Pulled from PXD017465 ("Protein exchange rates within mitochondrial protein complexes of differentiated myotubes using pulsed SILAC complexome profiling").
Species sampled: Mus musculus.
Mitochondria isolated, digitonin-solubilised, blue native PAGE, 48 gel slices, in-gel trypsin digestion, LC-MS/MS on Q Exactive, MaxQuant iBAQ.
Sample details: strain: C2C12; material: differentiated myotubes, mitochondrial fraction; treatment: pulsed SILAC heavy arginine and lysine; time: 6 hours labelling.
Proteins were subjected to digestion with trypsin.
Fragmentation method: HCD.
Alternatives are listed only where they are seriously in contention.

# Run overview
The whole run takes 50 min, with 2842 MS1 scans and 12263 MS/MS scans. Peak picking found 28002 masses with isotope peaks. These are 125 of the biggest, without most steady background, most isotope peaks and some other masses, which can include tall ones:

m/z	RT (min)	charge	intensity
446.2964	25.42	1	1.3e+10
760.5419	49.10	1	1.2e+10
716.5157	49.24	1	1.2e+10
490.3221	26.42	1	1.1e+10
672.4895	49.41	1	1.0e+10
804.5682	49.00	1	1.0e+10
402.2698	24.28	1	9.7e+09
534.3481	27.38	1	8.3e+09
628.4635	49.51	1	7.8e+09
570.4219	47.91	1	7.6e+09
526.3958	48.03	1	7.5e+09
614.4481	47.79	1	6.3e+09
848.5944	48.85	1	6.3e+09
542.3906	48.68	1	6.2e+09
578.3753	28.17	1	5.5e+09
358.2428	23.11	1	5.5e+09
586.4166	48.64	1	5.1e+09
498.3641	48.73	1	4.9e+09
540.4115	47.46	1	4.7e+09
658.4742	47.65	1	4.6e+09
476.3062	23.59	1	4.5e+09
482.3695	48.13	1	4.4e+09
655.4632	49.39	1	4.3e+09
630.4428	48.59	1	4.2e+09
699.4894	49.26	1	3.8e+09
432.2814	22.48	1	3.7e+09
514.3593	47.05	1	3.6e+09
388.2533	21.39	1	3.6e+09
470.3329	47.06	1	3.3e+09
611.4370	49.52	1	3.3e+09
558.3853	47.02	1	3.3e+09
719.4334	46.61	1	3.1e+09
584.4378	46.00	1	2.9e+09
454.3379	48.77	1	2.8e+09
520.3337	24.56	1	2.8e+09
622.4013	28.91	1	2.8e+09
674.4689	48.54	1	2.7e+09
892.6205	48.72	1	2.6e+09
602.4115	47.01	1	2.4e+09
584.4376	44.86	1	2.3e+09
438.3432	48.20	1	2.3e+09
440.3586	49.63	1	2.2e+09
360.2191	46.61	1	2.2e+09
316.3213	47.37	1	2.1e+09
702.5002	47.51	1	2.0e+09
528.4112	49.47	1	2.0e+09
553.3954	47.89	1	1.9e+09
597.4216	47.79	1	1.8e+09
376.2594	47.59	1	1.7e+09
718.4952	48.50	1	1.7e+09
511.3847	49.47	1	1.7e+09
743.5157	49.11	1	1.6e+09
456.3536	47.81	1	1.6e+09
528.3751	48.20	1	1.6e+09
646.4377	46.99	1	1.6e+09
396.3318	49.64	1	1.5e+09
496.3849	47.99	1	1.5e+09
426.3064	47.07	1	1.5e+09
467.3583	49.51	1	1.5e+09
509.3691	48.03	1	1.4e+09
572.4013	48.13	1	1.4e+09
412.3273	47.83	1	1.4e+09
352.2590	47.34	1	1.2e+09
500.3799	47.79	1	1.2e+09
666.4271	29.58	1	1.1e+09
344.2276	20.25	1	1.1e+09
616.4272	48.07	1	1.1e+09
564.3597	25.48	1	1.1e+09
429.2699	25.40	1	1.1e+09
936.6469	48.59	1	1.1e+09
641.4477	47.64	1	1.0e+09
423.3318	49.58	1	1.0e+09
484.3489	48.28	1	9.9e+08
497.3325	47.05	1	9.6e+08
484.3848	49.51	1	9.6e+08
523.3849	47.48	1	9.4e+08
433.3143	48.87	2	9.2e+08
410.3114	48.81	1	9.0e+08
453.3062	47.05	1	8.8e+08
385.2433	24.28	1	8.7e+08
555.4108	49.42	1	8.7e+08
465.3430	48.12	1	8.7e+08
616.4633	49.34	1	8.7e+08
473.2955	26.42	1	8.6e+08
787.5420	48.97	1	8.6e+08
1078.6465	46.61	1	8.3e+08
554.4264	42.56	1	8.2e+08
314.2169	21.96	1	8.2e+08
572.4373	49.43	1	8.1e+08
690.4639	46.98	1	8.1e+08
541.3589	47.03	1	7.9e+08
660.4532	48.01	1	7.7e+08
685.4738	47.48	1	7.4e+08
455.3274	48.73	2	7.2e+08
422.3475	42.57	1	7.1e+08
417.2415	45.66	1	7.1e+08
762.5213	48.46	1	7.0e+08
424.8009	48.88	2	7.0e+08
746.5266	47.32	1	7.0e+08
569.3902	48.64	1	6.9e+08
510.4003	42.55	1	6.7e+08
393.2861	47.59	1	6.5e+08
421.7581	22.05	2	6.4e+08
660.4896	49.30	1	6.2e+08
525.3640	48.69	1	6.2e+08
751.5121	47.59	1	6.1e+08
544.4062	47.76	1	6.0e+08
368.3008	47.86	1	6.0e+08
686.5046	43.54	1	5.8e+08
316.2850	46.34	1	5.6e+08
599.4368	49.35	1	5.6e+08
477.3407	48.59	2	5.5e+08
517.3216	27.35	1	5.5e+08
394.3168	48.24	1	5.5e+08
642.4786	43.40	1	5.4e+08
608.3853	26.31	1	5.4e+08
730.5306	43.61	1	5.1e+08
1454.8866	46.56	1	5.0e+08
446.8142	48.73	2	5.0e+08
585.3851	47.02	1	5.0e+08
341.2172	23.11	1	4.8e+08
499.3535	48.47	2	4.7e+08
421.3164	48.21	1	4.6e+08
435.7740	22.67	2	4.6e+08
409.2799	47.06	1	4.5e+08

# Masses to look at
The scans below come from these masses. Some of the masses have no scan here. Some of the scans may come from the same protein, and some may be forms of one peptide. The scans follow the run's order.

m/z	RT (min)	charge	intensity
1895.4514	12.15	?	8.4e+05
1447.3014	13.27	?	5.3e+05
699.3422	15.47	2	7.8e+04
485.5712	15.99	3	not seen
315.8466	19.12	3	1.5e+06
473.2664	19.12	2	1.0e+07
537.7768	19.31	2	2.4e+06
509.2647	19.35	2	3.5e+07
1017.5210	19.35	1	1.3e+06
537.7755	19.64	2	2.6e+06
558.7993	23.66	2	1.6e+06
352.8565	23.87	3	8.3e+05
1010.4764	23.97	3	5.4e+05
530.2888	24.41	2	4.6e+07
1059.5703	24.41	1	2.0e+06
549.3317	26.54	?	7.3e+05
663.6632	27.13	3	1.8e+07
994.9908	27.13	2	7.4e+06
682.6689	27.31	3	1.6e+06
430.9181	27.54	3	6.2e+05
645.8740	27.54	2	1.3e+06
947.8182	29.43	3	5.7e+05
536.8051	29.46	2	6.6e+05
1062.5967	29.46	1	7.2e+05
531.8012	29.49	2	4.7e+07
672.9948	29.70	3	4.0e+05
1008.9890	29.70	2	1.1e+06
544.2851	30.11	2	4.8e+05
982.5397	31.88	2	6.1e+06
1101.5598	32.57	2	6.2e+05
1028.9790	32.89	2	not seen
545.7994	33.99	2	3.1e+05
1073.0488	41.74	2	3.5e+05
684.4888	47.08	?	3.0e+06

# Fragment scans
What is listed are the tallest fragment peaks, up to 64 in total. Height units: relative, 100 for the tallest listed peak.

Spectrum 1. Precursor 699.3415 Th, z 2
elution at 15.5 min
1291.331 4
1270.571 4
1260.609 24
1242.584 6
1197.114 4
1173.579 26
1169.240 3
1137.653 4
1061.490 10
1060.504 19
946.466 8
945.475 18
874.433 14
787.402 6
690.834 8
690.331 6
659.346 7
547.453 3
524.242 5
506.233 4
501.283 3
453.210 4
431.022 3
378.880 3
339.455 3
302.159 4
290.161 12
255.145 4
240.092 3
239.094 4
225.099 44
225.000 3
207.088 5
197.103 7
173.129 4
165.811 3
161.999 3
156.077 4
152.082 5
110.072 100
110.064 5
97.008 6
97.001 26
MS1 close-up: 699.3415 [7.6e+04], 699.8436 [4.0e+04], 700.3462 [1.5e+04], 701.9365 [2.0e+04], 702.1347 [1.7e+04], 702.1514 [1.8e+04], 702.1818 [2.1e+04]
Fragment annotation:
- 110.07: imm H
- 225.10: b2
- 1173.58: y12
- 1260.61: y13
- 1060.50: y11
- 945.48: y10
- 874.43: y9
- 690.83: parent-NH3++
- 197.10: a2
- 659.35: y7
- 690.33: parent-H2O++
- 787.40: y8
- 1242.58: y13-H2O
- 207.09: b2-H2O
- 524.24: b5
- 506.23: b5-H2O
- 453.21: b4
- 255.15: y2-NH3
- 501.28: y5
Match: HSLDASQGTATGPR, 99%

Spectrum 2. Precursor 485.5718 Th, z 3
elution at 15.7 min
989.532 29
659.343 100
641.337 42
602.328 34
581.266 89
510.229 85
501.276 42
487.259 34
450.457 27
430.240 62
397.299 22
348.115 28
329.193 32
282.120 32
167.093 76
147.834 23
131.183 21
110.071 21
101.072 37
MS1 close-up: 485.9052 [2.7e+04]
Fragment annotation:
- 659.34: y7
- 581.27: b5
- 510.23: b4
- 167.09: a1
- 430.24: y4
- 641.34: y7-H2O
- 501.28: y5
- 101.07: imm Q
- 602.33: y6
- 329.19: y3
- 282.12: b2
- 110.07: imm H
Match: H(+57.02)SLDASQGTATGPR, 40%; or (+57.02)-HSLDASQGTATGPR, 30%; or something else, 30%
Same sequence; the site is what is uncertain.

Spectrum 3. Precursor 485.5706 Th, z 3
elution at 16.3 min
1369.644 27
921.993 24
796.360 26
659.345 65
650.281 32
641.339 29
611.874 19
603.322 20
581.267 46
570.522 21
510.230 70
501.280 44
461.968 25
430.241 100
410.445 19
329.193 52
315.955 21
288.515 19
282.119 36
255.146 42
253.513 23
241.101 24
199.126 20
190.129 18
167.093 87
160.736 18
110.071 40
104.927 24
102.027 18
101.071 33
Compared with scan 1, the neutral mass is about 57.02 Da heavier. The peaks in common include scan 1's y5 and y7. Moved by the same mass: that scan's b2 to 282.12, b4 to 510.23, b5 to 581.27.
Fragment annotation:
- 430.24: y4
- 167.09: a1
- 510.23: b4
- 659.35: y7
- 329.19: y3
- 581.27: b5
- 501.28: y5
- 255.15: y2-NH3
- 110.07: imm H
- 282.12: b2
- 101.07: imm Q
- 641.34: y7-H2O
- 796.36: b7
Match: H(+57.02)SLDASQGTATGPR, 55%; or (+57.02)-HSLDASQGTATGPR, 15%; or something else, 30%
Same sequence; the site is what is uncertain.

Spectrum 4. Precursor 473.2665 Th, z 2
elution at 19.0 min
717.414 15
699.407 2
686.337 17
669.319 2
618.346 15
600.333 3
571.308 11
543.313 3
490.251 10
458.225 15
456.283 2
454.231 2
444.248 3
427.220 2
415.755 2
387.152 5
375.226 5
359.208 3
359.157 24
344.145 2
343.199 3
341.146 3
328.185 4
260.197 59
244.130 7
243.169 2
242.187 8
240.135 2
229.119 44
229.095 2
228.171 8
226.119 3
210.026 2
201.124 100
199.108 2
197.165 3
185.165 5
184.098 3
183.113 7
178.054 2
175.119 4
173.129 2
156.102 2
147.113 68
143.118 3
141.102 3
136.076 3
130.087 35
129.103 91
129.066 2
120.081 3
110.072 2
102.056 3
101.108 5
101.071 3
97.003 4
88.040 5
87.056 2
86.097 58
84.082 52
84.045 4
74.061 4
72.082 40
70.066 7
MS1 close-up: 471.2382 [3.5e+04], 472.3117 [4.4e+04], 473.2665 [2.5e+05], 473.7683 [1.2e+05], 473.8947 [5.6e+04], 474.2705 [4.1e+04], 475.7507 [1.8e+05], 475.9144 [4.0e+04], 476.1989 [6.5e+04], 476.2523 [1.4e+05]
Fragment annotation:
- 201.12: a2
- 129.10: y1-H2O
- 147.11: y1
- 260.20: y2
- 86.10: imm L/I
- 84.08: imm K-NH3
- 229.12: b2
- 72.08: imm V
- 130.09: y1-NH3
- 359.16: internal KDD
- 686.34: b6
- 618.35: y5
- 717.41: y6
- 458.23: internal VKDD
- 571.31: b5
- 490.25: y4
- 242.19: y2-H2O
- 228.17: internal VK
- 244.13: internal KD
- 88.04: a1
- 375.23: y3
- 101.11: imm K
- 328.19: b3
- 543.31: a5
- 343.20: internal VKD
- 600.33: y5-H2O
- 359.21: y6++
- 456.28: b4
- 243.17: y2-NH3
- 344.15: internal DDI
- 699.41: y6-H2O
- 415.76: y7++
Match: DLVKDDIK, 99%

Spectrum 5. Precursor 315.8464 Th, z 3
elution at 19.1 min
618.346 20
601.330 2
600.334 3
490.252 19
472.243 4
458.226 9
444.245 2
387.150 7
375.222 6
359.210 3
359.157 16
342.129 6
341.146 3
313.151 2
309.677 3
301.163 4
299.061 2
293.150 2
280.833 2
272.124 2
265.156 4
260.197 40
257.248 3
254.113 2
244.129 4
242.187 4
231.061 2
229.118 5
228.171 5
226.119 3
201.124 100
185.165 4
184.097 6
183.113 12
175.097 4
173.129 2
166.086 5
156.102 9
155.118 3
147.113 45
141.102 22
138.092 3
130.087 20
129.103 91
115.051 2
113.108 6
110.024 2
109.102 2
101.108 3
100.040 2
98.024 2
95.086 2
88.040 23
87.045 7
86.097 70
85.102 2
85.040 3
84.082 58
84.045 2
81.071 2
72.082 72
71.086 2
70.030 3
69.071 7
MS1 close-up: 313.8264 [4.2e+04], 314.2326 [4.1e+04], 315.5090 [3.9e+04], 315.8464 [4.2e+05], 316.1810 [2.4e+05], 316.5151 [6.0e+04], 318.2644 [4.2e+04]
Same neutral mass as scan 4, at another charge and at about the same time. Shared peaks include scan 4's b2, y1, y2, y3, y4, y5 and y6++.
Fragment annotation:
- 201.12: a2
- 129.10: y1-H2O
- 72.08: imm V
- 86.10: imm L/I
- 84.08: imm K-NH3
- 147.11: y1
- 260.20: y2
- 88.04: a1
- 130.09: y1-NH3
- 618.35: y5
- 490.25: y4
- 359.16: internal KDD
- 458.23: internal VKDD
- 375.22: y3
- 229.12: b2
- 228.17: internal VK
- 242.19: y2-H2O
- 301.16: y5-NH3++
- 244.13: internal KD
- 472.24: y4-H2O
- 359.21: y6++
- 101.11: imm K
- 309.68: y5++
- 600.33: y5-H2O
- 231.06: internal DD
Match: DLVKDDIK, 99%

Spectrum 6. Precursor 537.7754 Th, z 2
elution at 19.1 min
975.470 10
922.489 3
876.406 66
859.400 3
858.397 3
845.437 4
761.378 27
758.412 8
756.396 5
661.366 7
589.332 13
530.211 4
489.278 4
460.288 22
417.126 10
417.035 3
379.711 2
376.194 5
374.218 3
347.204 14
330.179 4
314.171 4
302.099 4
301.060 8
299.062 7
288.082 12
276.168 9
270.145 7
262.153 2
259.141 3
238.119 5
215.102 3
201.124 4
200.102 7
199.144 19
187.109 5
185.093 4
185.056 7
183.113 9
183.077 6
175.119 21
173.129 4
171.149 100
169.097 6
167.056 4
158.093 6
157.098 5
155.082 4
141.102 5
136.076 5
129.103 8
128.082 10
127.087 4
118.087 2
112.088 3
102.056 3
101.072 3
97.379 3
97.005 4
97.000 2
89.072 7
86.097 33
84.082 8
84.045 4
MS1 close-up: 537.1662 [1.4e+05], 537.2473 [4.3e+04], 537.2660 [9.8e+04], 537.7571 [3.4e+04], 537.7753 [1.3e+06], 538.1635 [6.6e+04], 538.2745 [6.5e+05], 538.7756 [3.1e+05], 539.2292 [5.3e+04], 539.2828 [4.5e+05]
Fragment annotation:
- 171.15: a2
- 876.41: y7
- 86.10: imm L/I
- 761.38: y6
- 460.29: y4
- 175.12: y1
- 199.14: b2
- 347.20: y3
- 589.33: y5
- 288.08: internal DD(+57.02)
- 975.47: y8
- 417.13: internal DD(+57.02)E
- 276.17: y2
- 158.09: y1-NH3
- 187.11: internal VD-CO
- 330.18: y3-NH3
- 302.10: internal D(+57.02)E
- 530.21: internal DD(+57.02)EL
- 84.05: imm E-H2O
- 314.17: b3
- 215.10: internal VD
- 259.14: y2-NH3
- 112.09: imm R-NH3
- 102.06: imm E
- 858.40: y7-H2O
Match: VVDD(+57.02)ELATR, 75%; or something else, 25%

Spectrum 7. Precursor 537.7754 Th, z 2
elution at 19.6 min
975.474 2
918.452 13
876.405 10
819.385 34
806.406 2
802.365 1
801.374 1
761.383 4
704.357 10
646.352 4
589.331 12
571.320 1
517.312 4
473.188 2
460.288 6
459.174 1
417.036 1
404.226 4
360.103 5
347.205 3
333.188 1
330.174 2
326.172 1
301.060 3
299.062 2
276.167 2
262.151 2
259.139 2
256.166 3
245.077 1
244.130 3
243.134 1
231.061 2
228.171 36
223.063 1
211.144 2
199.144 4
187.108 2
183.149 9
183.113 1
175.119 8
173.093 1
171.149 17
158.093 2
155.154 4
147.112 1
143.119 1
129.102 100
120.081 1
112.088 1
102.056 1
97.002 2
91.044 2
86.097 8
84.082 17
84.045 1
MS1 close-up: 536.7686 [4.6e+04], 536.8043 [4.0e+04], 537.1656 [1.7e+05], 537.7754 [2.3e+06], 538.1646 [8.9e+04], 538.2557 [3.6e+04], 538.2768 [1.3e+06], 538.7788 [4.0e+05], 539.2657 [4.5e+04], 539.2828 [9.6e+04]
Fragment annotation:
- 129.10: a1
- 228.17: a2
- 819.39: y7
- 918.45: y8
- 589.33: y5
- 704.36: y6
- 86.10: imm L/I
- 175.12: y1
- 460.29: y4
- 360.10: internal DDE
- 256.17: b2
- 347.21: y3
- 259.14: y2-NH3
- 473.19: internal DDEL
- 330.17: y3-NH3
- 231.06: internal DD
- 158.09: y1-NH3
- 276.17: y2
- 245.08: internal DE
- 84.05: imm E-H2O
- 459.17: internal VDDE
- 571.32: y5-H2O
- 243.13: internal EL
- 173.09: internal AT
- 802.37: y7-NH3
- 112.09: imm R-NH3
- 801.37: y7-H2O
- 102.06: imm E
Match: (+57.02)-VVDDELATR, 75%; or something else, 25%

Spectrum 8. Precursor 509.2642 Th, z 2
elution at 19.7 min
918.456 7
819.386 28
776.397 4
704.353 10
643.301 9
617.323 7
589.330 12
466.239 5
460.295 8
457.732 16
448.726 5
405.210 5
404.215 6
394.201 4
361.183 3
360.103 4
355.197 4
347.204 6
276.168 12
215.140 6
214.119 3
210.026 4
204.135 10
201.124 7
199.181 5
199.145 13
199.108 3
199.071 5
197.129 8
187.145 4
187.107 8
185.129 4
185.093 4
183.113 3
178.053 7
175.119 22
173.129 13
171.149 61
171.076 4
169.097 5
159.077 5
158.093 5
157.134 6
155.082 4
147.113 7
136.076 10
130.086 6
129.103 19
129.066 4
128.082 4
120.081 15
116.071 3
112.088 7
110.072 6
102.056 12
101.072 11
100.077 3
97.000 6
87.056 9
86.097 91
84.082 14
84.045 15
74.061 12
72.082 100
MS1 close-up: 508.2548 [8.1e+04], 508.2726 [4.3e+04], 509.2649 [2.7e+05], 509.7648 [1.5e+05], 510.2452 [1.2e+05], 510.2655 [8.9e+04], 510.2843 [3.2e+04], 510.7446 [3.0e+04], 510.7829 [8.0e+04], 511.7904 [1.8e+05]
Fragment annotation:
- 72.08: imm V
- 86.10: imm L/I
- 171.15: a2
- 819.39: y7
- 175.12: y1
- 84.05: imm E-H2O
- 199.15: b2
- 74.06: imm T
- 589.33: y5
- 102.06: imm E
- 276.17: y2
- 704.35: y6
- 460.30: y4
- 918.46: y8
- 112.09: imm R-NH3
- 157.13: internal LA-CO
- 347.20: y3
- 158.09: y1-NH3
- 360.10: internal DDE
- 185.13: internal LA
Match: VVDDELATR, 99%

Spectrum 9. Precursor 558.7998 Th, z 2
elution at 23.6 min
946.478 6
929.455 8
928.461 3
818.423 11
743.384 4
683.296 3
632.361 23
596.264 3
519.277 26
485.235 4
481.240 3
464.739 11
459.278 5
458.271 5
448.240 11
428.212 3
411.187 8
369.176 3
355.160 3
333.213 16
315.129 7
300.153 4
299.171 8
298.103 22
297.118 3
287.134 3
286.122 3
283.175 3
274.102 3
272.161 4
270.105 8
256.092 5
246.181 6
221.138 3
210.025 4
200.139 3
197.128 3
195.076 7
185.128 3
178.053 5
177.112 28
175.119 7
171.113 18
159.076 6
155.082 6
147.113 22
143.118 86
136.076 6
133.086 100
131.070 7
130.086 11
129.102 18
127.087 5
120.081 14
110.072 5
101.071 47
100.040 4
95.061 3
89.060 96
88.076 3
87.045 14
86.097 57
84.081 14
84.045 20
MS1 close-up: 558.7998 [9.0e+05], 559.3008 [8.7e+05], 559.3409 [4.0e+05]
Fragment annotation:
- 143.12: a2
- 86.10: imm L/I
- 101.07: imm Q
- 519.28: y5
- 632.36: y6
- 147.11: y1
- 84.05: imm Q-NH3
- 129.10: y1-H2O
- 171.11: b2
- 333.21: y3
- 84.08: imm K-NH3
- 130.09: y1-NH3
- 818.42: y7
- 448.24: y4
- 464.74: y8-H2O++
- 929.46: y8-NH3
- 299.17: b3
- 946.48: y8
- 246.18: y2
- 256.09: internal ADS-H2O
- 300.15: internal IAD
- 485.24: b4
- 274.10: internal ADS
- 428.21: internal IQE(+57.02)
Match: GIQE(+57.02)IADSVK, 90%

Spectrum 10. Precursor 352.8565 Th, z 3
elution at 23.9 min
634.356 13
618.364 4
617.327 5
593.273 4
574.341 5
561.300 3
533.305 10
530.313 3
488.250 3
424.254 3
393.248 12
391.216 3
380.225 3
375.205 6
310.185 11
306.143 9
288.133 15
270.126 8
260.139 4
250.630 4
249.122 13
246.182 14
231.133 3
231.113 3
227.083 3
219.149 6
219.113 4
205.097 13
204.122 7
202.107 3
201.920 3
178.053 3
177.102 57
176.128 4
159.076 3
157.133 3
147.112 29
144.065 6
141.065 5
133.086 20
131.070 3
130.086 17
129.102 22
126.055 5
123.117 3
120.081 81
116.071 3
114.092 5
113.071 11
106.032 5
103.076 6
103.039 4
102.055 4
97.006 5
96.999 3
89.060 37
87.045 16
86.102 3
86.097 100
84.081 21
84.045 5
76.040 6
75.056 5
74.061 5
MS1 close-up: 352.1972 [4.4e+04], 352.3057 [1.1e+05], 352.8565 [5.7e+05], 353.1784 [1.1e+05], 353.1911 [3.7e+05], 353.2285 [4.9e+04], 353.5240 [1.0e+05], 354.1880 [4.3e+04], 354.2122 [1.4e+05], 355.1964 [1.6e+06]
Fragment annotation:
- 86.10: imm L/I
- 120.08: imm F
- 147.11: y1
- 129.10: y1-H2O
- 84.08: imm K-NH3
- 130.09: y1-NH3
- 288.13: internal SAF-H2O
- 246.18: y2
- 393.25: y3
- 533.31: y5-H2O
- 306.14: internal SAF
- 375.21: b3
- 74.06: y1++
- 593.27: b5
Match: (+57.02)-LGFMSAFVK, 60%; or something else, 40%

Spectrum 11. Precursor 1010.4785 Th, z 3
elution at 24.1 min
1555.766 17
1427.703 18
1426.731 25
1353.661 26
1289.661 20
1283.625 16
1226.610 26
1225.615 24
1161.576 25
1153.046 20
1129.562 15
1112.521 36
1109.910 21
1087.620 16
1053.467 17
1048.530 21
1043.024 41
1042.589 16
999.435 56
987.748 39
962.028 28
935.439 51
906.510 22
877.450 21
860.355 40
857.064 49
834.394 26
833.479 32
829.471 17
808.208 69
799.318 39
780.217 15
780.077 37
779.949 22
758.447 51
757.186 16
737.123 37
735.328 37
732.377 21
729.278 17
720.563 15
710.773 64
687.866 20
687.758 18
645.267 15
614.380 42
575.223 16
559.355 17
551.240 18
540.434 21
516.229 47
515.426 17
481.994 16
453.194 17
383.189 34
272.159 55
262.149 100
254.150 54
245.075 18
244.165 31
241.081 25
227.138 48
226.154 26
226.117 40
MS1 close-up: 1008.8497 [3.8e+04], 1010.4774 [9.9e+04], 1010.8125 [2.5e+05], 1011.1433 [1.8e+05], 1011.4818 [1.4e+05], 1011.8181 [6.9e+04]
Fragment annotation:
- 262.15: y2
- 999.44: y9
- 272.16: b2
- 254.15: b2-H2O
- 935.44: y9-CH4SO
- 516.23: b4
- 1043.02: y18++
- 799.32: y7
- 735.33: y7-CH4SO
- 1112.52: y10
- 383.19: b3-H2O
- 244.17: a2
- 1226.61: y11 isotope
- 1353.66: y12
- 834.39: y8-CH4SO
- 1426.73: y13-CH4SO
- 1225.62: y11
- 732.38: internal PQLQQH
- 1289.66: y12-CH4SO
- 551.24: y5
- 1283.63: b22++
- 645.27: b5
Match: (+57.02)-LTEDEEGNPQLQQHQLITVTM(+15.99)SSDSR, 40%; or something else, 60%

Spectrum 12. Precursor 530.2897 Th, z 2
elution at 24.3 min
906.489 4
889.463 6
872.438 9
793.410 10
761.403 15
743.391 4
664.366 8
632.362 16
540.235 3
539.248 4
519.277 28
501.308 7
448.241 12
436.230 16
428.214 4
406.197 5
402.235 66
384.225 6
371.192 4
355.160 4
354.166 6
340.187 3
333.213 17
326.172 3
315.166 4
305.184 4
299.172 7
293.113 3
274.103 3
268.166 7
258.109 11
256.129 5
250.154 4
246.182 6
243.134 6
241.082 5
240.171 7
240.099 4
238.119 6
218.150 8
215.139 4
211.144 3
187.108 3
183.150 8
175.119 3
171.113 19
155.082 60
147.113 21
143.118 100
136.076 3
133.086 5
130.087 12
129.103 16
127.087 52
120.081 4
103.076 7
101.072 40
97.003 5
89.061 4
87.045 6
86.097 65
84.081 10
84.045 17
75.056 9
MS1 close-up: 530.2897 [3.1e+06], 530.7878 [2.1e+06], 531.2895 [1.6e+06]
Against scan 9, the neutral mass is about 57.02 Da lighter. Recurring here: scan 9's b2, b3, y1, y2, y3, y4, y5 and y6. Moved by the same mass: scan 9's b4 to 428.21, y7 to 761.40, y8 to 889.46.
Fragment annotation:
- 143.12: a2
- 86.10: imm L/I
- 101.07: imm Q
- 519.28: y5
- 147.11: y1
- 171.11: b2
- 333.21: y3
- 84.05: imm E-H2O
- 632.36: y6
- 129.10: y1-H2O
- 436.23: y8-H2O++
- 761.40: y7
- 448.24: y4
- 130.09: y1-NH3
- 258.11: internal QE
- 84.08: imm K-NH3
- 872.44: y8-NH3
- 299.17: b3
- 243.13: internal EI
- 889.46: y8
- 246.18: y2
- 743.39: y7-H2O
- 215.14: internal EI-CO
- 428.21: b4
- 240.10: internal QE-H2O
- 371.19: internal IQE
- 187.11: internal SV
- 274.10: internal ADS
Match: GIQEIADSVK, 99%

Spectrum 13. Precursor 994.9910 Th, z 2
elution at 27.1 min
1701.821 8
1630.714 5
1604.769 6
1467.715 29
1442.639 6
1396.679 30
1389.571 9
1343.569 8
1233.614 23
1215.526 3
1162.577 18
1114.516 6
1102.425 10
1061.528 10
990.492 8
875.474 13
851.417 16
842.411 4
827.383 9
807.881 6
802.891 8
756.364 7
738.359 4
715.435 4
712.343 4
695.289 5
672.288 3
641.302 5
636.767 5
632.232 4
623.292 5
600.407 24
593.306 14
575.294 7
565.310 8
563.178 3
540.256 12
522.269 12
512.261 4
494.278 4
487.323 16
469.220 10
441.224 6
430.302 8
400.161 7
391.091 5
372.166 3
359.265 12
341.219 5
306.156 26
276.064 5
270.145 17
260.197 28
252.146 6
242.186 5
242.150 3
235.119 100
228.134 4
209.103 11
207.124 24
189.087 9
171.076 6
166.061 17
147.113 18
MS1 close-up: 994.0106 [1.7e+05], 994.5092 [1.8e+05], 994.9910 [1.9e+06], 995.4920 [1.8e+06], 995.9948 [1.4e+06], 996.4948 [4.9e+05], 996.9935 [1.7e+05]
Fragment annotation:
- 235.12: internal PH
- 1396.68: y13
- 1467.72: y14
- 260.20: y2
- 306.16: internal PHA
- 600.41: y6
- 207.12: internal PH-CO
- 1233.61: y12
- 1162.58: y11
- 147.11: y1
- 270.15: b3-H2O
- 851.42: y16++
- 487.32: y5
- 593.31: b6
- 359.27: y3
- 540.26: internal PHAYA
- 522.27: b5
- 209.10: internal HA
- 1061.53: y10
- 469.22: internal PHAY
- 189.09: b2
- 1389.57: b13
- 565.31: a6
- 990.49: y9
- 1701.82: y16
- 430.30: y4
- 802.89: y15++
- 575.29: b6-H2O
- 756.36: b7
- 1114.52: b11
- 1604.77: y15
- 171.08: b2-H2O
- 1630.71: b16
- 242.19: y2-H2O
- 695.29: b13++
- 641.30: internal PHAYAT
- 341.22: internal LGAV
- 276.06: internal DC(+57.02)
- 391.09: internal DC(+57.02)D
- 228.13: internal GAV
- 738.36: b7-H2O
- 842.41: y16-H2O++
- 715.44: y7
- 242.15: internal LGA
- 372.17: internal HAY
Match: STVPHAYATADC(+57.02)DLGAVLK, 99%

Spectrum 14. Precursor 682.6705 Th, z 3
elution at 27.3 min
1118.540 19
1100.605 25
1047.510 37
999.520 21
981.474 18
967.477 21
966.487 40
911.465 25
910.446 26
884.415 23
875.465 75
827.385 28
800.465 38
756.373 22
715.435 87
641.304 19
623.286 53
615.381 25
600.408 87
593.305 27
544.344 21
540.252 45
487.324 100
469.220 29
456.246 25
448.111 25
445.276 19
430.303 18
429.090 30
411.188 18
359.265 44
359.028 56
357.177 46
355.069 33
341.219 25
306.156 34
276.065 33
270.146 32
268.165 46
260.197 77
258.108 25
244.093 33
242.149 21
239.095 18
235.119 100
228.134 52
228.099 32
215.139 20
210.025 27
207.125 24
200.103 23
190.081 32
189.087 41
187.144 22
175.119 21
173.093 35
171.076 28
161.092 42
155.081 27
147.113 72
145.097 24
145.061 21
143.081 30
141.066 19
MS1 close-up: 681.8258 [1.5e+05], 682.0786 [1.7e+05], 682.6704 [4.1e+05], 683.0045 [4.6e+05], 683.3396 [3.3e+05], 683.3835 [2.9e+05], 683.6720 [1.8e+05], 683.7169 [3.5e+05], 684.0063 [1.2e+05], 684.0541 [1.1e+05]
Compared with scan 13, this peptide measures about 57.02 Da heavier. Recurring here: scan 13's b7, y1, y2, y3, y4, y5, y6 and y7. Moved by the same mass: that scan's y9 to 1047.51.
Fragment annotation:
- 487.32: y5
- 600.41: y6
- 715.44: y7
- 260.20: y2
- 875.47: y8
- 147.11: y1
- 228.13: internal GAV
- 357.18: internal DLGA
- 540.25: internal PHAYA
- 359.27: y3
- 161.09: a2
- 189.09: b2
- 1047.51: y9
- 306.16: internal PHA
- 270.15: b3-H2O
- 469.22: internal PHAY
- 171.08: b2-H2O
- 593.31: b6
- 910.45: b9-H2O
- 448.11: internal D(+57.02)C(+57.02)D
- 341.22: internal LGAV
- 756.37: b7
- 242.15: internal LGA
- 641.30: internal PHAYAT
- 981.47: b10-H2O
- 430.30: y4
Match: STVPHAYATAD(+57.02)C(+57.02)DLGAVLK, 75%; or something else, 25%

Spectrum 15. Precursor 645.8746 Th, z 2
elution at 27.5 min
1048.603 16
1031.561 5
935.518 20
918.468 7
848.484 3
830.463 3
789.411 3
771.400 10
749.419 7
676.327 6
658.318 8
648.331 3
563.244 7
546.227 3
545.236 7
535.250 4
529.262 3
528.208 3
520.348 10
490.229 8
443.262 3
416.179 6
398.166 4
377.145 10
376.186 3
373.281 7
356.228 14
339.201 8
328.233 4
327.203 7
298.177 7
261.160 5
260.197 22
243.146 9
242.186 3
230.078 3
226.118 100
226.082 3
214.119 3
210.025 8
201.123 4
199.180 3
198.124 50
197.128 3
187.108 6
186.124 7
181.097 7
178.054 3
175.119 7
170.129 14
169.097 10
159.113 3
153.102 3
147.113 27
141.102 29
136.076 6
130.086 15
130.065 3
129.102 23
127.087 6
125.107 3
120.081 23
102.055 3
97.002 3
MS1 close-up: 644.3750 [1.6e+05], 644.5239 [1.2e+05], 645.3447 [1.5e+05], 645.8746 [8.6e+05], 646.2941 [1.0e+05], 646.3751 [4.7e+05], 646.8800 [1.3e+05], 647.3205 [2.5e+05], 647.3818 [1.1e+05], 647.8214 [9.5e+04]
Fragment annotation:
- 226.12: b2-NH3
- 147.11: y1
- 129.10: y1-H2O
- 260.20: y2
- 935.52: y8
- 1048.60: y9
- 130.09: y1-NH3
- 356.23: b3
- 243.15: b2
- 339.20: b3-NH3
- 918.47: b8
- 373.28: y3
- 136.08: imm Y
- 1031.56: b9
- 328.23: a3
- 242.19: y2-H2O
- 230.08: internal DN
Match: KNLAYVDNILK, 98%

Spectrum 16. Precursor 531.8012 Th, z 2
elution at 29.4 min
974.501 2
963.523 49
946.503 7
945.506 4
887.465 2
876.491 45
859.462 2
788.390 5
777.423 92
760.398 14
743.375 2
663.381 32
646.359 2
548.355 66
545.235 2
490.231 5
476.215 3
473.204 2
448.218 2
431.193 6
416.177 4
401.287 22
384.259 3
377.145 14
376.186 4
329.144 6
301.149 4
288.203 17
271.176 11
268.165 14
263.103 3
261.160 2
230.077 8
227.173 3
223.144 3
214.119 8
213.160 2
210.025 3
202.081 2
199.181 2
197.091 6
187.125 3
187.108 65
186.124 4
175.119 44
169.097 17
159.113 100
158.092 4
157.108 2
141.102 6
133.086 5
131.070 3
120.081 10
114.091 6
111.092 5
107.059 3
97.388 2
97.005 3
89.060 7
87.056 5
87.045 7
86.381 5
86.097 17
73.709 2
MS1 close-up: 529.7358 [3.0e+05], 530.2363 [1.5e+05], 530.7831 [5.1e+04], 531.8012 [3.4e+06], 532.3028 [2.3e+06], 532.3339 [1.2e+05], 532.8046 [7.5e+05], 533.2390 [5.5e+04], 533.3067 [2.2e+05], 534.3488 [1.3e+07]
Fragment annotation:
- 159.11: a2
- 777.42: y6
- 548.36: y4
- 187.11: b2
- 963.52: y8
- 876.49: y7
- 175.12: y1
- 663.38: y5
- 401.29: y3
- 169.10: b2-H2O
- 86.10: imm L/I
- 288.20: y2
- 377.15: internal NDF
- 760.40: y6-NH3
- 268.17: b3-H2O
- 271.18: y2-NH3
- 120.08: imm F
- 230.08: internal ND
- 214.12: internal VN
- 946.50: y8-NH3
- 329.14: internal VND
- 87.06: imm N
- 490.23: internal NDFI
- 301.15: internal SVN
- 158.09: y1-NH3
- 945.51: y8-H2O
- 416.18: internal SVND
- 186.12: internal VN-CO
- 376.19: internal DFI
- 263.10: internal DF
- 476.22: internal VNDF
- 384.26: y3-NH3
- 227.17: internal II
- 859.46: y7-NH3
- 646.36: y5-NH3
- 157.11: y1-H2O
- 202.08: internal ND-CO
- 261.16: internal FI
- 199.18: internal II-CO
Match: VSVNDFIIR, 99%

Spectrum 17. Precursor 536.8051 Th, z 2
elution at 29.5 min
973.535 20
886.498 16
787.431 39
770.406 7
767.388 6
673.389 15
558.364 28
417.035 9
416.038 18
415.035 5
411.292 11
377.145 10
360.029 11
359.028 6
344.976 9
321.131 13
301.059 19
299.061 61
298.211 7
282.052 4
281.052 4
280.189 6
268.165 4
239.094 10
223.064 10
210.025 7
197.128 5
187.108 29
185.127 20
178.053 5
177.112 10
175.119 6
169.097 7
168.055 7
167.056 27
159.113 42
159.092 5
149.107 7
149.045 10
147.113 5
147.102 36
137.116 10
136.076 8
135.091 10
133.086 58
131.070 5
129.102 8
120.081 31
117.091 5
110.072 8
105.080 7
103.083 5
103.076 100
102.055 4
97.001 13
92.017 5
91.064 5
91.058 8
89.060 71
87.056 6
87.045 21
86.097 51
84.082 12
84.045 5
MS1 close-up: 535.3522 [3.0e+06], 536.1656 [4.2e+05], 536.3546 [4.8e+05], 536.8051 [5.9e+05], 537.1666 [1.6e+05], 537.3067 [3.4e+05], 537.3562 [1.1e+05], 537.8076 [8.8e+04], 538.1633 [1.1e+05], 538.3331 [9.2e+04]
Compared with scan 16, this peptide measures about 10.01 Da heavier. Shared peaks include that scan's b2. Moved by the same mass: scan 16's y1 to 185.13, y2 to 298.21, y3 to 411.29, y4 to 558.36, y5 to 673.39.
Fragment annotation:
- 86.10: imm L/I
- 159.11: a2
- 787.43: y6
- 120.08: imm F
- 187.11: b2
- 558.36: y4
- 185.13: y1
- 973.54: y8
- 886.50: y7
- 673.39: y5
- 411.29: y3
- 377.15: internal NDF
- 169.10: b2-H2O
- 770.41: y6-NH3
- 298.21: y2
- 87.06: imm N
- 268.17: b3-H2O
Match: VSVNDFIIR(+10.01), 99%

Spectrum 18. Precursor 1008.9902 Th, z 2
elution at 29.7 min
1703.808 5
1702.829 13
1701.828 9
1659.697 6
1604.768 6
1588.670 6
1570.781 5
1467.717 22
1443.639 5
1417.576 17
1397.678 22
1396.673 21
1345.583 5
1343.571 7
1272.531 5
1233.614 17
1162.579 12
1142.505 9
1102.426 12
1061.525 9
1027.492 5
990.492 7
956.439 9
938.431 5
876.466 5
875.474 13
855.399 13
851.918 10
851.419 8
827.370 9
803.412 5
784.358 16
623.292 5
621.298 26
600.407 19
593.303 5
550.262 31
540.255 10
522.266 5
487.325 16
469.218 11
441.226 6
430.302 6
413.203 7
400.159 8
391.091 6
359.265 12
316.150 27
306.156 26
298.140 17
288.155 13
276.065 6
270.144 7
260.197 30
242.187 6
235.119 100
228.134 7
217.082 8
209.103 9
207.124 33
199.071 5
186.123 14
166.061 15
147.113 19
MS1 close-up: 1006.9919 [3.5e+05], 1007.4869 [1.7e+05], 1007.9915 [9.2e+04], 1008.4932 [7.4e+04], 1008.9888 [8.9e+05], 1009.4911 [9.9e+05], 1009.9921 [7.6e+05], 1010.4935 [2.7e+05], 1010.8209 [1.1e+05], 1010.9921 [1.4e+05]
Relative to scan 13, this peptide measures about 28.00 Da heavier. Shared peaks include scan 13's y10, y11, y12, y13, y14, y15, y16 and y16++. Moved by the same mass: scan 13's b2 to 217.08, b5 to 550.26, b6 to 621.30, b7 to 784.36, b11 to 1142.51.
Fragment annotation:
- 235.12: internal PH
- 207.12: internal PH-CO
- 550.26: b5
- 260.20: y2
- 316.15: b3
- 306.16: internal PHA
- 621.30: b6
- 1467.72: y14
- 1397.68: y13 isotope
- 1396.67: y13
- 600.41: y6
- 147.11: y1
- 1417.58: b13
- 1233.61: y12
- 298.14: b3-H2O
- 784.36: b7
- 487.33: y5
- 288.16: a3
- 1702.83: y16 isotope
- 855.40: b8
- 875.47: y8
- 1162.58: y11
- 359.27: y3
- 469.22: internal PHAY
- 851.92: y16++ isotope
- 540.26: internal PHAYA
- 1061.53: y10
- 209.10: internal HA
- 956.44: b9
- 1701.83: y16
- 1142.51: b11
- 217.08: b2
- 851.42: y16++
- 990.49: y9
- 228.13: internal GAV
- 413.20: b4
- 430.30: y4
- 276.07: internal DC(+57.02)
- 1604.77: y15
- 242.19: y2-H2O
- 391.09: internal DC(+57.02)D
- 1027.49: b10
- 522.27: y10-H2O++
- 199.07: b2-H2O
- 593.30: a6
- 938.43: b9-H2O
Match: (+27.99)-STVPHAYATADC(+57.02)DLGAVLK, 80%; or S(+27.99)TVPHAYATADC(+57.02)DLGAVLK, 5%
Same sequence; the site is what is uncertain.

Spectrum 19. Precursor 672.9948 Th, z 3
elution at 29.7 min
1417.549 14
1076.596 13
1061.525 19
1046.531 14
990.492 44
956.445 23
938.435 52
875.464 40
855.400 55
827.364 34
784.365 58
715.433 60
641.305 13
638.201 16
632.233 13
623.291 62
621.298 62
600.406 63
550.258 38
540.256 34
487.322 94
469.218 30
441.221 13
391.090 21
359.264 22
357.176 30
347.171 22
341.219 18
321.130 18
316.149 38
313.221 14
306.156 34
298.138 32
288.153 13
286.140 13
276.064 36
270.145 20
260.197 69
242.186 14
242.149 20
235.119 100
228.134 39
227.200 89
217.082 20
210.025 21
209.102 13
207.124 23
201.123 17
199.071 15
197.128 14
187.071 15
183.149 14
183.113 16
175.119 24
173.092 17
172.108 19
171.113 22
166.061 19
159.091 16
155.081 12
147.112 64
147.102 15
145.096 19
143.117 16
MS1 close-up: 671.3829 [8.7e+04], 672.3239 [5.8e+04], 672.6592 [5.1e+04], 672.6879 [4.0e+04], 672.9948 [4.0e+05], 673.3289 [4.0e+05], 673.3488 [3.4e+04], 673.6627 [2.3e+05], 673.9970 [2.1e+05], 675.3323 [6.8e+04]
Relative to scan 13, this peptide measures about 28.00 Da heavier. Recurring here: scan 13's y1, y2, y3, y5, y6, y7, y9 and y10. Moved by the same mass: scan 13's b2 to 217.08, b5 to 550.26, b6 to 621.30, b7 to 784.37.
Fragment annotation:
- 235.12: internal PH
- 487.32: y5
- 260.20: y2
- 147.11: y1
- 600.41: y6
- 621.30: b6
- 715.43: y7
- 784.37: b7
- 855.40: b8
- 938.44: b9-H2O
- 990.49: y9
- 875.46: y8
- 228.13: internal GAV
- 550.26: b5
- 316.15: b3
- 276.06: internal DC(+57.02)
- 306.16: internal PHA
- 540.26: internal PHAYA
- 298.14: b3-H2O
- 357.18: internal DLGA
- 469.22: internal PHAY
- 207.12: internal PH-CO
- 956.45: b9
- 359.26: y3
- 171.11: internal LG
- 391.09: internal DC(+57.02)D
- 217.08: b2
- 242.15: internal LGA
- 145.10: internal AT-CO
- 1061.53: y10
- 341.22: internal LGAV
- 173.09: internal AT
- 201.12: internal TV
- 143.12: internal LG-CO
- 183.11: internal TV-H2O
- 187.07: internal AD
- 199.07: b2-H2O
- 242.19: y2-H2O
- 197.13: internal VP
- 288.15: a3
- 641.31: internal PHAYAT
- 209.10: internal HA
- 286.14: internal DLG
- 155.08: internal AT-H2O
Match: (+27.99)-STVPHAYATADC(+57.02)DLGAVLK, 80%; or S(+27.99)TVPHAYATADC(+57.02)DLGAVLK, 5%
Same sequence; the site is what is uncertain.

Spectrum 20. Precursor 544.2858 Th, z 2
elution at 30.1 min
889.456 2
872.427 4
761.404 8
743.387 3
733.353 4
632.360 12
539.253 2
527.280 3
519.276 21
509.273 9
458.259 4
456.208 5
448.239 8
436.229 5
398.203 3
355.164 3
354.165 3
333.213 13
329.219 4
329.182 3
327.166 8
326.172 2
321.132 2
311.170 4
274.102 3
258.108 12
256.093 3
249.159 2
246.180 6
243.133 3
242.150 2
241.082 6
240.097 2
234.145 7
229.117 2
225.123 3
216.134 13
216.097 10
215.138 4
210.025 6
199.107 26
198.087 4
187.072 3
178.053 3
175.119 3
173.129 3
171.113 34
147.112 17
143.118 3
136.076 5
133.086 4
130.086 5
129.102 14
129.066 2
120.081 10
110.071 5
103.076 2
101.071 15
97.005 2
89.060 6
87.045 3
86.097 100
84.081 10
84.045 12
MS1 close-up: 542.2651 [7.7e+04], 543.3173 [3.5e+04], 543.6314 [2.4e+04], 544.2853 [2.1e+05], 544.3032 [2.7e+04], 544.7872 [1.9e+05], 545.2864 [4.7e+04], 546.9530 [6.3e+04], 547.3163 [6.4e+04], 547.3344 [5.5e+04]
Against scan 12, the neutral mass is about 27.99 Da heavier. Recurring here: that scan's y1, y2, y3, y4, y5, y6, y7 and y8. Moved by the same mass: that scan's b2 to 199.11, b3 to 327.17, b4 to 456.21.
Fragment annotation:
- 86.10: imm L/I
- 171.11: a2
- 199.11: b2
- 519.28: y5
- 147.11: y1
- 101.07: imm Q
- 129.10: y1-H2O
- 333.21: y3
- 84.05: imm E-H2O
- 258.11: internal QE
- 632.36: y6
- 84.08: imm K-NH3
- 761.40: y7
- 448.24: y4
- 327.17: b3
- 246.18: y2
- 456.21: b4
- 436.23: y8-H2O++
- 130.09: y1-NH3
- 215.14: internal EI-CO
- 872.43: y8-NH3
- 243.13: internal EI
- 225.12: internal EI-H2O
- 274.10: internal ADS
- 256.09: internal ADS-H2O
- 187.07: internal AD
- 743.39: y7-H2O
- 242.15: internal IQ
- 889.46: y8
- 240.10: internal QE-H2O
Match: (+27.99)-GIQEIADSVK, 85%; or something else, 15%

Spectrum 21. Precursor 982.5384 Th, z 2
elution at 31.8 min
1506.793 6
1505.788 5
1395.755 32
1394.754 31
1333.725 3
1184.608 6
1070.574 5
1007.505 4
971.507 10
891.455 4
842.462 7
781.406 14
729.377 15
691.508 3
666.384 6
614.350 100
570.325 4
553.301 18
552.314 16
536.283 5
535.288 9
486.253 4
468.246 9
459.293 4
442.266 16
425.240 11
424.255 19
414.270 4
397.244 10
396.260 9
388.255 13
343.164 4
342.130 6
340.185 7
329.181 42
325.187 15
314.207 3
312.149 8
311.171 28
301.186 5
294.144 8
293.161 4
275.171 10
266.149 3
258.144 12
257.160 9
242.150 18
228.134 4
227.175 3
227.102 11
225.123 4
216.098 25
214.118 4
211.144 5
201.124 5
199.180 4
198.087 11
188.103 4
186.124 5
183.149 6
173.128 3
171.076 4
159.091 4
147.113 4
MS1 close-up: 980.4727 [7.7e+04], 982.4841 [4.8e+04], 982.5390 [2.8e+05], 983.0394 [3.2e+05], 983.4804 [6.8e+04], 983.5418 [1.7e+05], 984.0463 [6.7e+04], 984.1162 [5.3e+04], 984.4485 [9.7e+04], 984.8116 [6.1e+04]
Fragment annotation:
- 1395.76: y14 isotope
- 1394.75: y14
- 424.26: b4-H2O
- 553.30: b5-NH3
- 442.27: b4
- 552.31: b5-H2O
- 425.24: b4-NH3
- 201.12: b2
- 414.27: a4
- 570.33: b5
- 891.46: b9-NH3
- 173.13: a2
- 314.21: b3
Match: VTIQQPGPSSTSPQPPK(+8.01)AK(+8.01), 60%; or something else, 40%

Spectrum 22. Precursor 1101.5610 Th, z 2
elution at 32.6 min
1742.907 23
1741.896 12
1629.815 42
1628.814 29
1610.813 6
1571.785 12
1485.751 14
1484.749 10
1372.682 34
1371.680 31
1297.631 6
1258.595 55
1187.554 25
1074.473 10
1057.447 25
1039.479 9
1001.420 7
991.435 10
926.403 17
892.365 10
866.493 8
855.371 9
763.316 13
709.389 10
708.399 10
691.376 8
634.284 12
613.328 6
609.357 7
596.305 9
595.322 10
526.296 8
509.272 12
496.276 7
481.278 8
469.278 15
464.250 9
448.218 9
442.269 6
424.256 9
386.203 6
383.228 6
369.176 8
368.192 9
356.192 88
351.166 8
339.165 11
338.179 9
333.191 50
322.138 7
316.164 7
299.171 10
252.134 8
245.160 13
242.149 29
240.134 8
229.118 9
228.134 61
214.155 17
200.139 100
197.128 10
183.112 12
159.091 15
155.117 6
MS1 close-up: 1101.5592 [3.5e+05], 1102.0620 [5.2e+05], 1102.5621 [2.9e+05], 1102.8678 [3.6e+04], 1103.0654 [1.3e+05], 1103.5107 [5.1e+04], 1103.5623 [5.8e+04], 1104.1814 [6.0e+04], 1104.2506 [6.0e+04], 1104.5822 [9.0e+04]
Fragment annotation: nothing assigned
Match: unknown

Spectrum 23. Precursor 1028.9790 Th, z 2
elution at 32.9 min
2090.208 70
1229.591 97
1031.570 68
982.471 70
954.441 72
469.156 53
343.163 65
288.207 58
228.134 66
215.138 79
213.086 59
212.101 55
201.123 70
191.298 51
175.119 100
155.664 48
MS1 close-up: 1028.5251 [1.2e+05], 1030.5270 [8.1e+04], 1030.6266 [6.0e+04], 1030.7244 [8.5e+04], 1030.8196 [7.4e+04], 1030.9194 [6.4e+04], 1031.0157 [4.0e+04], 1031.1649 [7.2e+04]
Fragment annotation: nothing assigned
Match: none found

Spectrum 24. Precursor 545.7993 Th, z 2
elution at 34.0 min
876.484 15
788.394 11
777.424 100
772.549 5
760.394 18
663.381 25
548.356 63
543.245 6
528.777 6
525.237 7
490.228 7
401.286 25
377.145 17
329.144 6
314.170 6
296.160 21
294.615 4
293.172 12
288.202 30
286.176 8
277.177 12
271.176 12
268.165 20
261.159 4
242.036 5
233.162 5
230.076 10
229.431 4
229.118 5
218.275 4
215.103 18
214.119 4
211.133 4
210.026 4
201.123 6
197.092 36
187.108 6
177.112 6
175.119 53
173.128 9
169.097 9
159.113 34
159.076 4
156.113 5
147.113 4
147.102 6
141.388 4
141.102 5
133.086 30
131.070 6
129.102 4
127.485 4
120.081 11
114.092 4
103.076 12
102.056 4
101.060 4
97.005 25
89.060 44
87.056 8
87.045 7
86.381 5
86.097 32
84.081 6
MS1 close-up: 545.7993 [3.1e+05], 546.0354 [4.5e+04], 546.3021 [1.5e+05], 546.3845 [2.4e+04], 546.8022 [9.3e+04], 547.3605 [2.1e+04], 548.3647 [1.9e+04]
Relative to scan 16, the neutral mass is about 28.00 Da heavier. Shared peaks include that scan's y1, y2, y3, y4, y5, y6 and y7. Shifted by that mass: that scan's b2 to 215.10.
Fragment annotation:
- 777.42: y6
- 548.36: y4
- 175.12: y1
- 197.09: b2-H2O
- 86.10: imm L/I
- 288.20: y2
- 663.38: y5
- 401.29: y3
- 296.16: b3-H2O
- 760.39: y6-NH3
- 215.10: b2
- 377.15: internal NDF
- 876.48: y7
- 271.18: y2-NH3
- 120.08: imm F
- 230.08: internal ND
- 87.06: imm N
- 286.18: a3
- 490.23: internal NDFI
- 314.17: b3
- 329.14: internal VND
- 543.25: b5
- 187.11: a2
- 233.16: internal FI-CO
- 261.16: internal FI
- 214.12: internal VN
Match: (+27.99)-VSVNDFIIR, 85%; or something else, 15%

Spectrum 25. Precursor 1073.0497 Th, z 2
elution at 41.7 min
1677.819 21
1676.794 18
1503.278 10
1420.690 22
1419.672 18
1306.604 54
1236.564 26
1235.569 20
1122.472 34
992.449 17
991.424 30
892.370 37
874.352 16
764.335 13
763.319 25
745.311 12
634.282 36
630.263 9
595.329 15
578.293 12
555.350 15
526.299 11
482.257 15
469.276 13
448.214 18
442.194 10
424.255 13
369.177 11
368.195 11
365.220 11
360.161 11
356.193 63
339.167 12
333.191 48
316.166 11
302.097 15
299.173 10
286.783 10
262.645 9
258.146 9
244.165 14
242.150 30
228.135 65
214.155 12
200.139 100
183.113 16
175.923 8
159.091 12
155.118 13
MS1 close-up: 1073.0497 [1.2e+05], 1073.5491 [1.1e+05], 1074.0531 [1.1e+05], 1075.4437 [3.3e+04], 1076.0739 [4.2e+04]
Fragment annotation:
- 200.14: a2
- 228.14: b2
- 356.19: b3
- 1306.60: y11
- 333.19: y2
- 892.37: y7
- 634.28: y5
- 1122.47: y9
- 242.15: internal IQ
- 991.42: y8
- 1236.56: y10 isotope
- 763.32: y6
- 1235.57: y10
- 1419.67: y12
- 1676.79: y15
- 448.21: y3
- 874.35: y7-H2O
- 595.33: b6-H2O
- 302.10: internal GED
- 469.28: b4
- 214.16: internal IQ-CO
- 745.31: y6-H2O
- 159.09: imm W
- 339.17: b3-NH3
- 526.30: b5
- 316.17: y2-NH3
- 360.16: internal MVE
- 299.17: internal QLG
- 258.15: internal LGS
Match: NIQLGSLIALMVEEGEDWK, 99%

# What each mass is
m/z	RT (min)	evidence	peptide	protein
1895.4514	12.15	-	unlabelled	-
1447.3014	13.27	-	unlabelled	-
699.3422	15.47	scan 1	HSLDASQGTATGPR	Pdhx
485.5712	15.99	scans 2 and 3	H(+57.02)SLDASQGTATGPR (uncertain)	Pdhx, if the peptide is right
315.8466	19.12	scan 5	DLVKDDIK	Pdhx
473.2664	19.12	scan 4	DLVKDDIK	Pdhx
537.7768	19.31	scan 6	VVDD(+57.02)ELATR (uncertain)	Pdhx, if the peptide is right
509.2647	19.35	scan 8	VVDDELATR	Pdhx
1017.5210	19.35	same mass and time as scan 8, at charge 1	VVDDELATR	Pdhx
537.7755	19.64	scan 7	(+57.02)-VVDDELATR (uncertain)	Pdhx, if the peptide is right
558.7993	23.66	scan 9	GIQE(+57.02)IADSVK	Pdhx
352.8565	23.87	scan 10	(+57.02)-LGFMSAFVK (uncertain)	Dlst, if the peptide is right
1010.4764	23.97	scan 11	(+57.02)-LTEDEEGNPQLQQHQLITVTM(+15.99)SSDSR (only a guess)	Pdhx, if the peptide is right
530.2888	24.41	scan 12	GIQEIADSVK	Pdhx
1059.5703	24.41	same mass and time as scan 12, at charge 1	GIQEIADSVK	Pdhx
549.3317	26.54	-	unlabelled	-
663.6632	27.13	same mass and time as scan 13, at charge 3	STVPHAYATADC(+57.02)DLGAVLK	Pdhx
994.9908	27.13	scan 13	STVPHAYATADC(+57.02)DLGAVLK	Pdhx
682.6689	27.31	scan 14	STVPHAYATAD(+57.02)C(+57.02)DLGAVLK (uncertain)	Pdhx, if the peptide is right
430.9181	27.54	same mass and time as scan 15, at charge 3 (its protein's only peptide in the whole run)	KNLAYVDNILK	Pkn2 (rests on one peptide)
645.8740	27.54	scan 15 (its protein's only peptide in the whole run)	KNLAYVDNILK	Pkn2 (rests on one peptide)
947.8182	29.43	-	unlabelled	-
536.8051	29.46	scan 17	VSVNDFIIR(+10.01)	Pdhx
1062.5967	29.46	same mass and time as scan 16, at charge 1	VSVNDFIIR	Pdhx
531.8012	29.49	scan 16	VSVNDFIIR	Pdhx
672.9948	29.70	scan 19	(+27.99)-STVPHAYATADC(+57.02)DLGAVLK (site uncertain)	Pdhx
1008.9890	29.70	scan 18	(+27.99)-STVPHAYATADC(+57.02)DLGAVLK (site uncertain)	Pdhx
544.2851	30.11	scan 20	(+27.99)-GIQEIADSVK	Pdhx
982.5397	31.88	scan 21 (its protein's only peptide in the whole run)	VTIQQPGPSSTSPQPPK(+8.01)AK(+8.01) (uncertain)	Dnali1, if the peptide is right (rests on one peptide)
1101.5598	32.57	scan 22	unlabelled	-
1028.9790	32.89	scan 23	unlabelled	-
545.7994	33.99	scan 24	(+27.99)-VSVNDFIIR	Pdhx
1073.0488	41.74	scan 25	NIQLGSLIALMVEEGEDWK	Pdhx
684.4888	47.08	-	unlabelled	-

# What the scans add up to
- Scans 1, 4, 5, 8, 9, 12, 13, 16, 17, 18, 19, 20, 24 and 25: 7 peptides of Pyruvate dehydrogenase protein X component, mitochondrial (Pdhx, Q8BKZ9). These scans cover residues 121-139, 195-208, 296-314, 318-334, 385-394 and 477-485 of its 501 residues. Scans 2, 3, 6, 7, 11 and 14 may belong here too.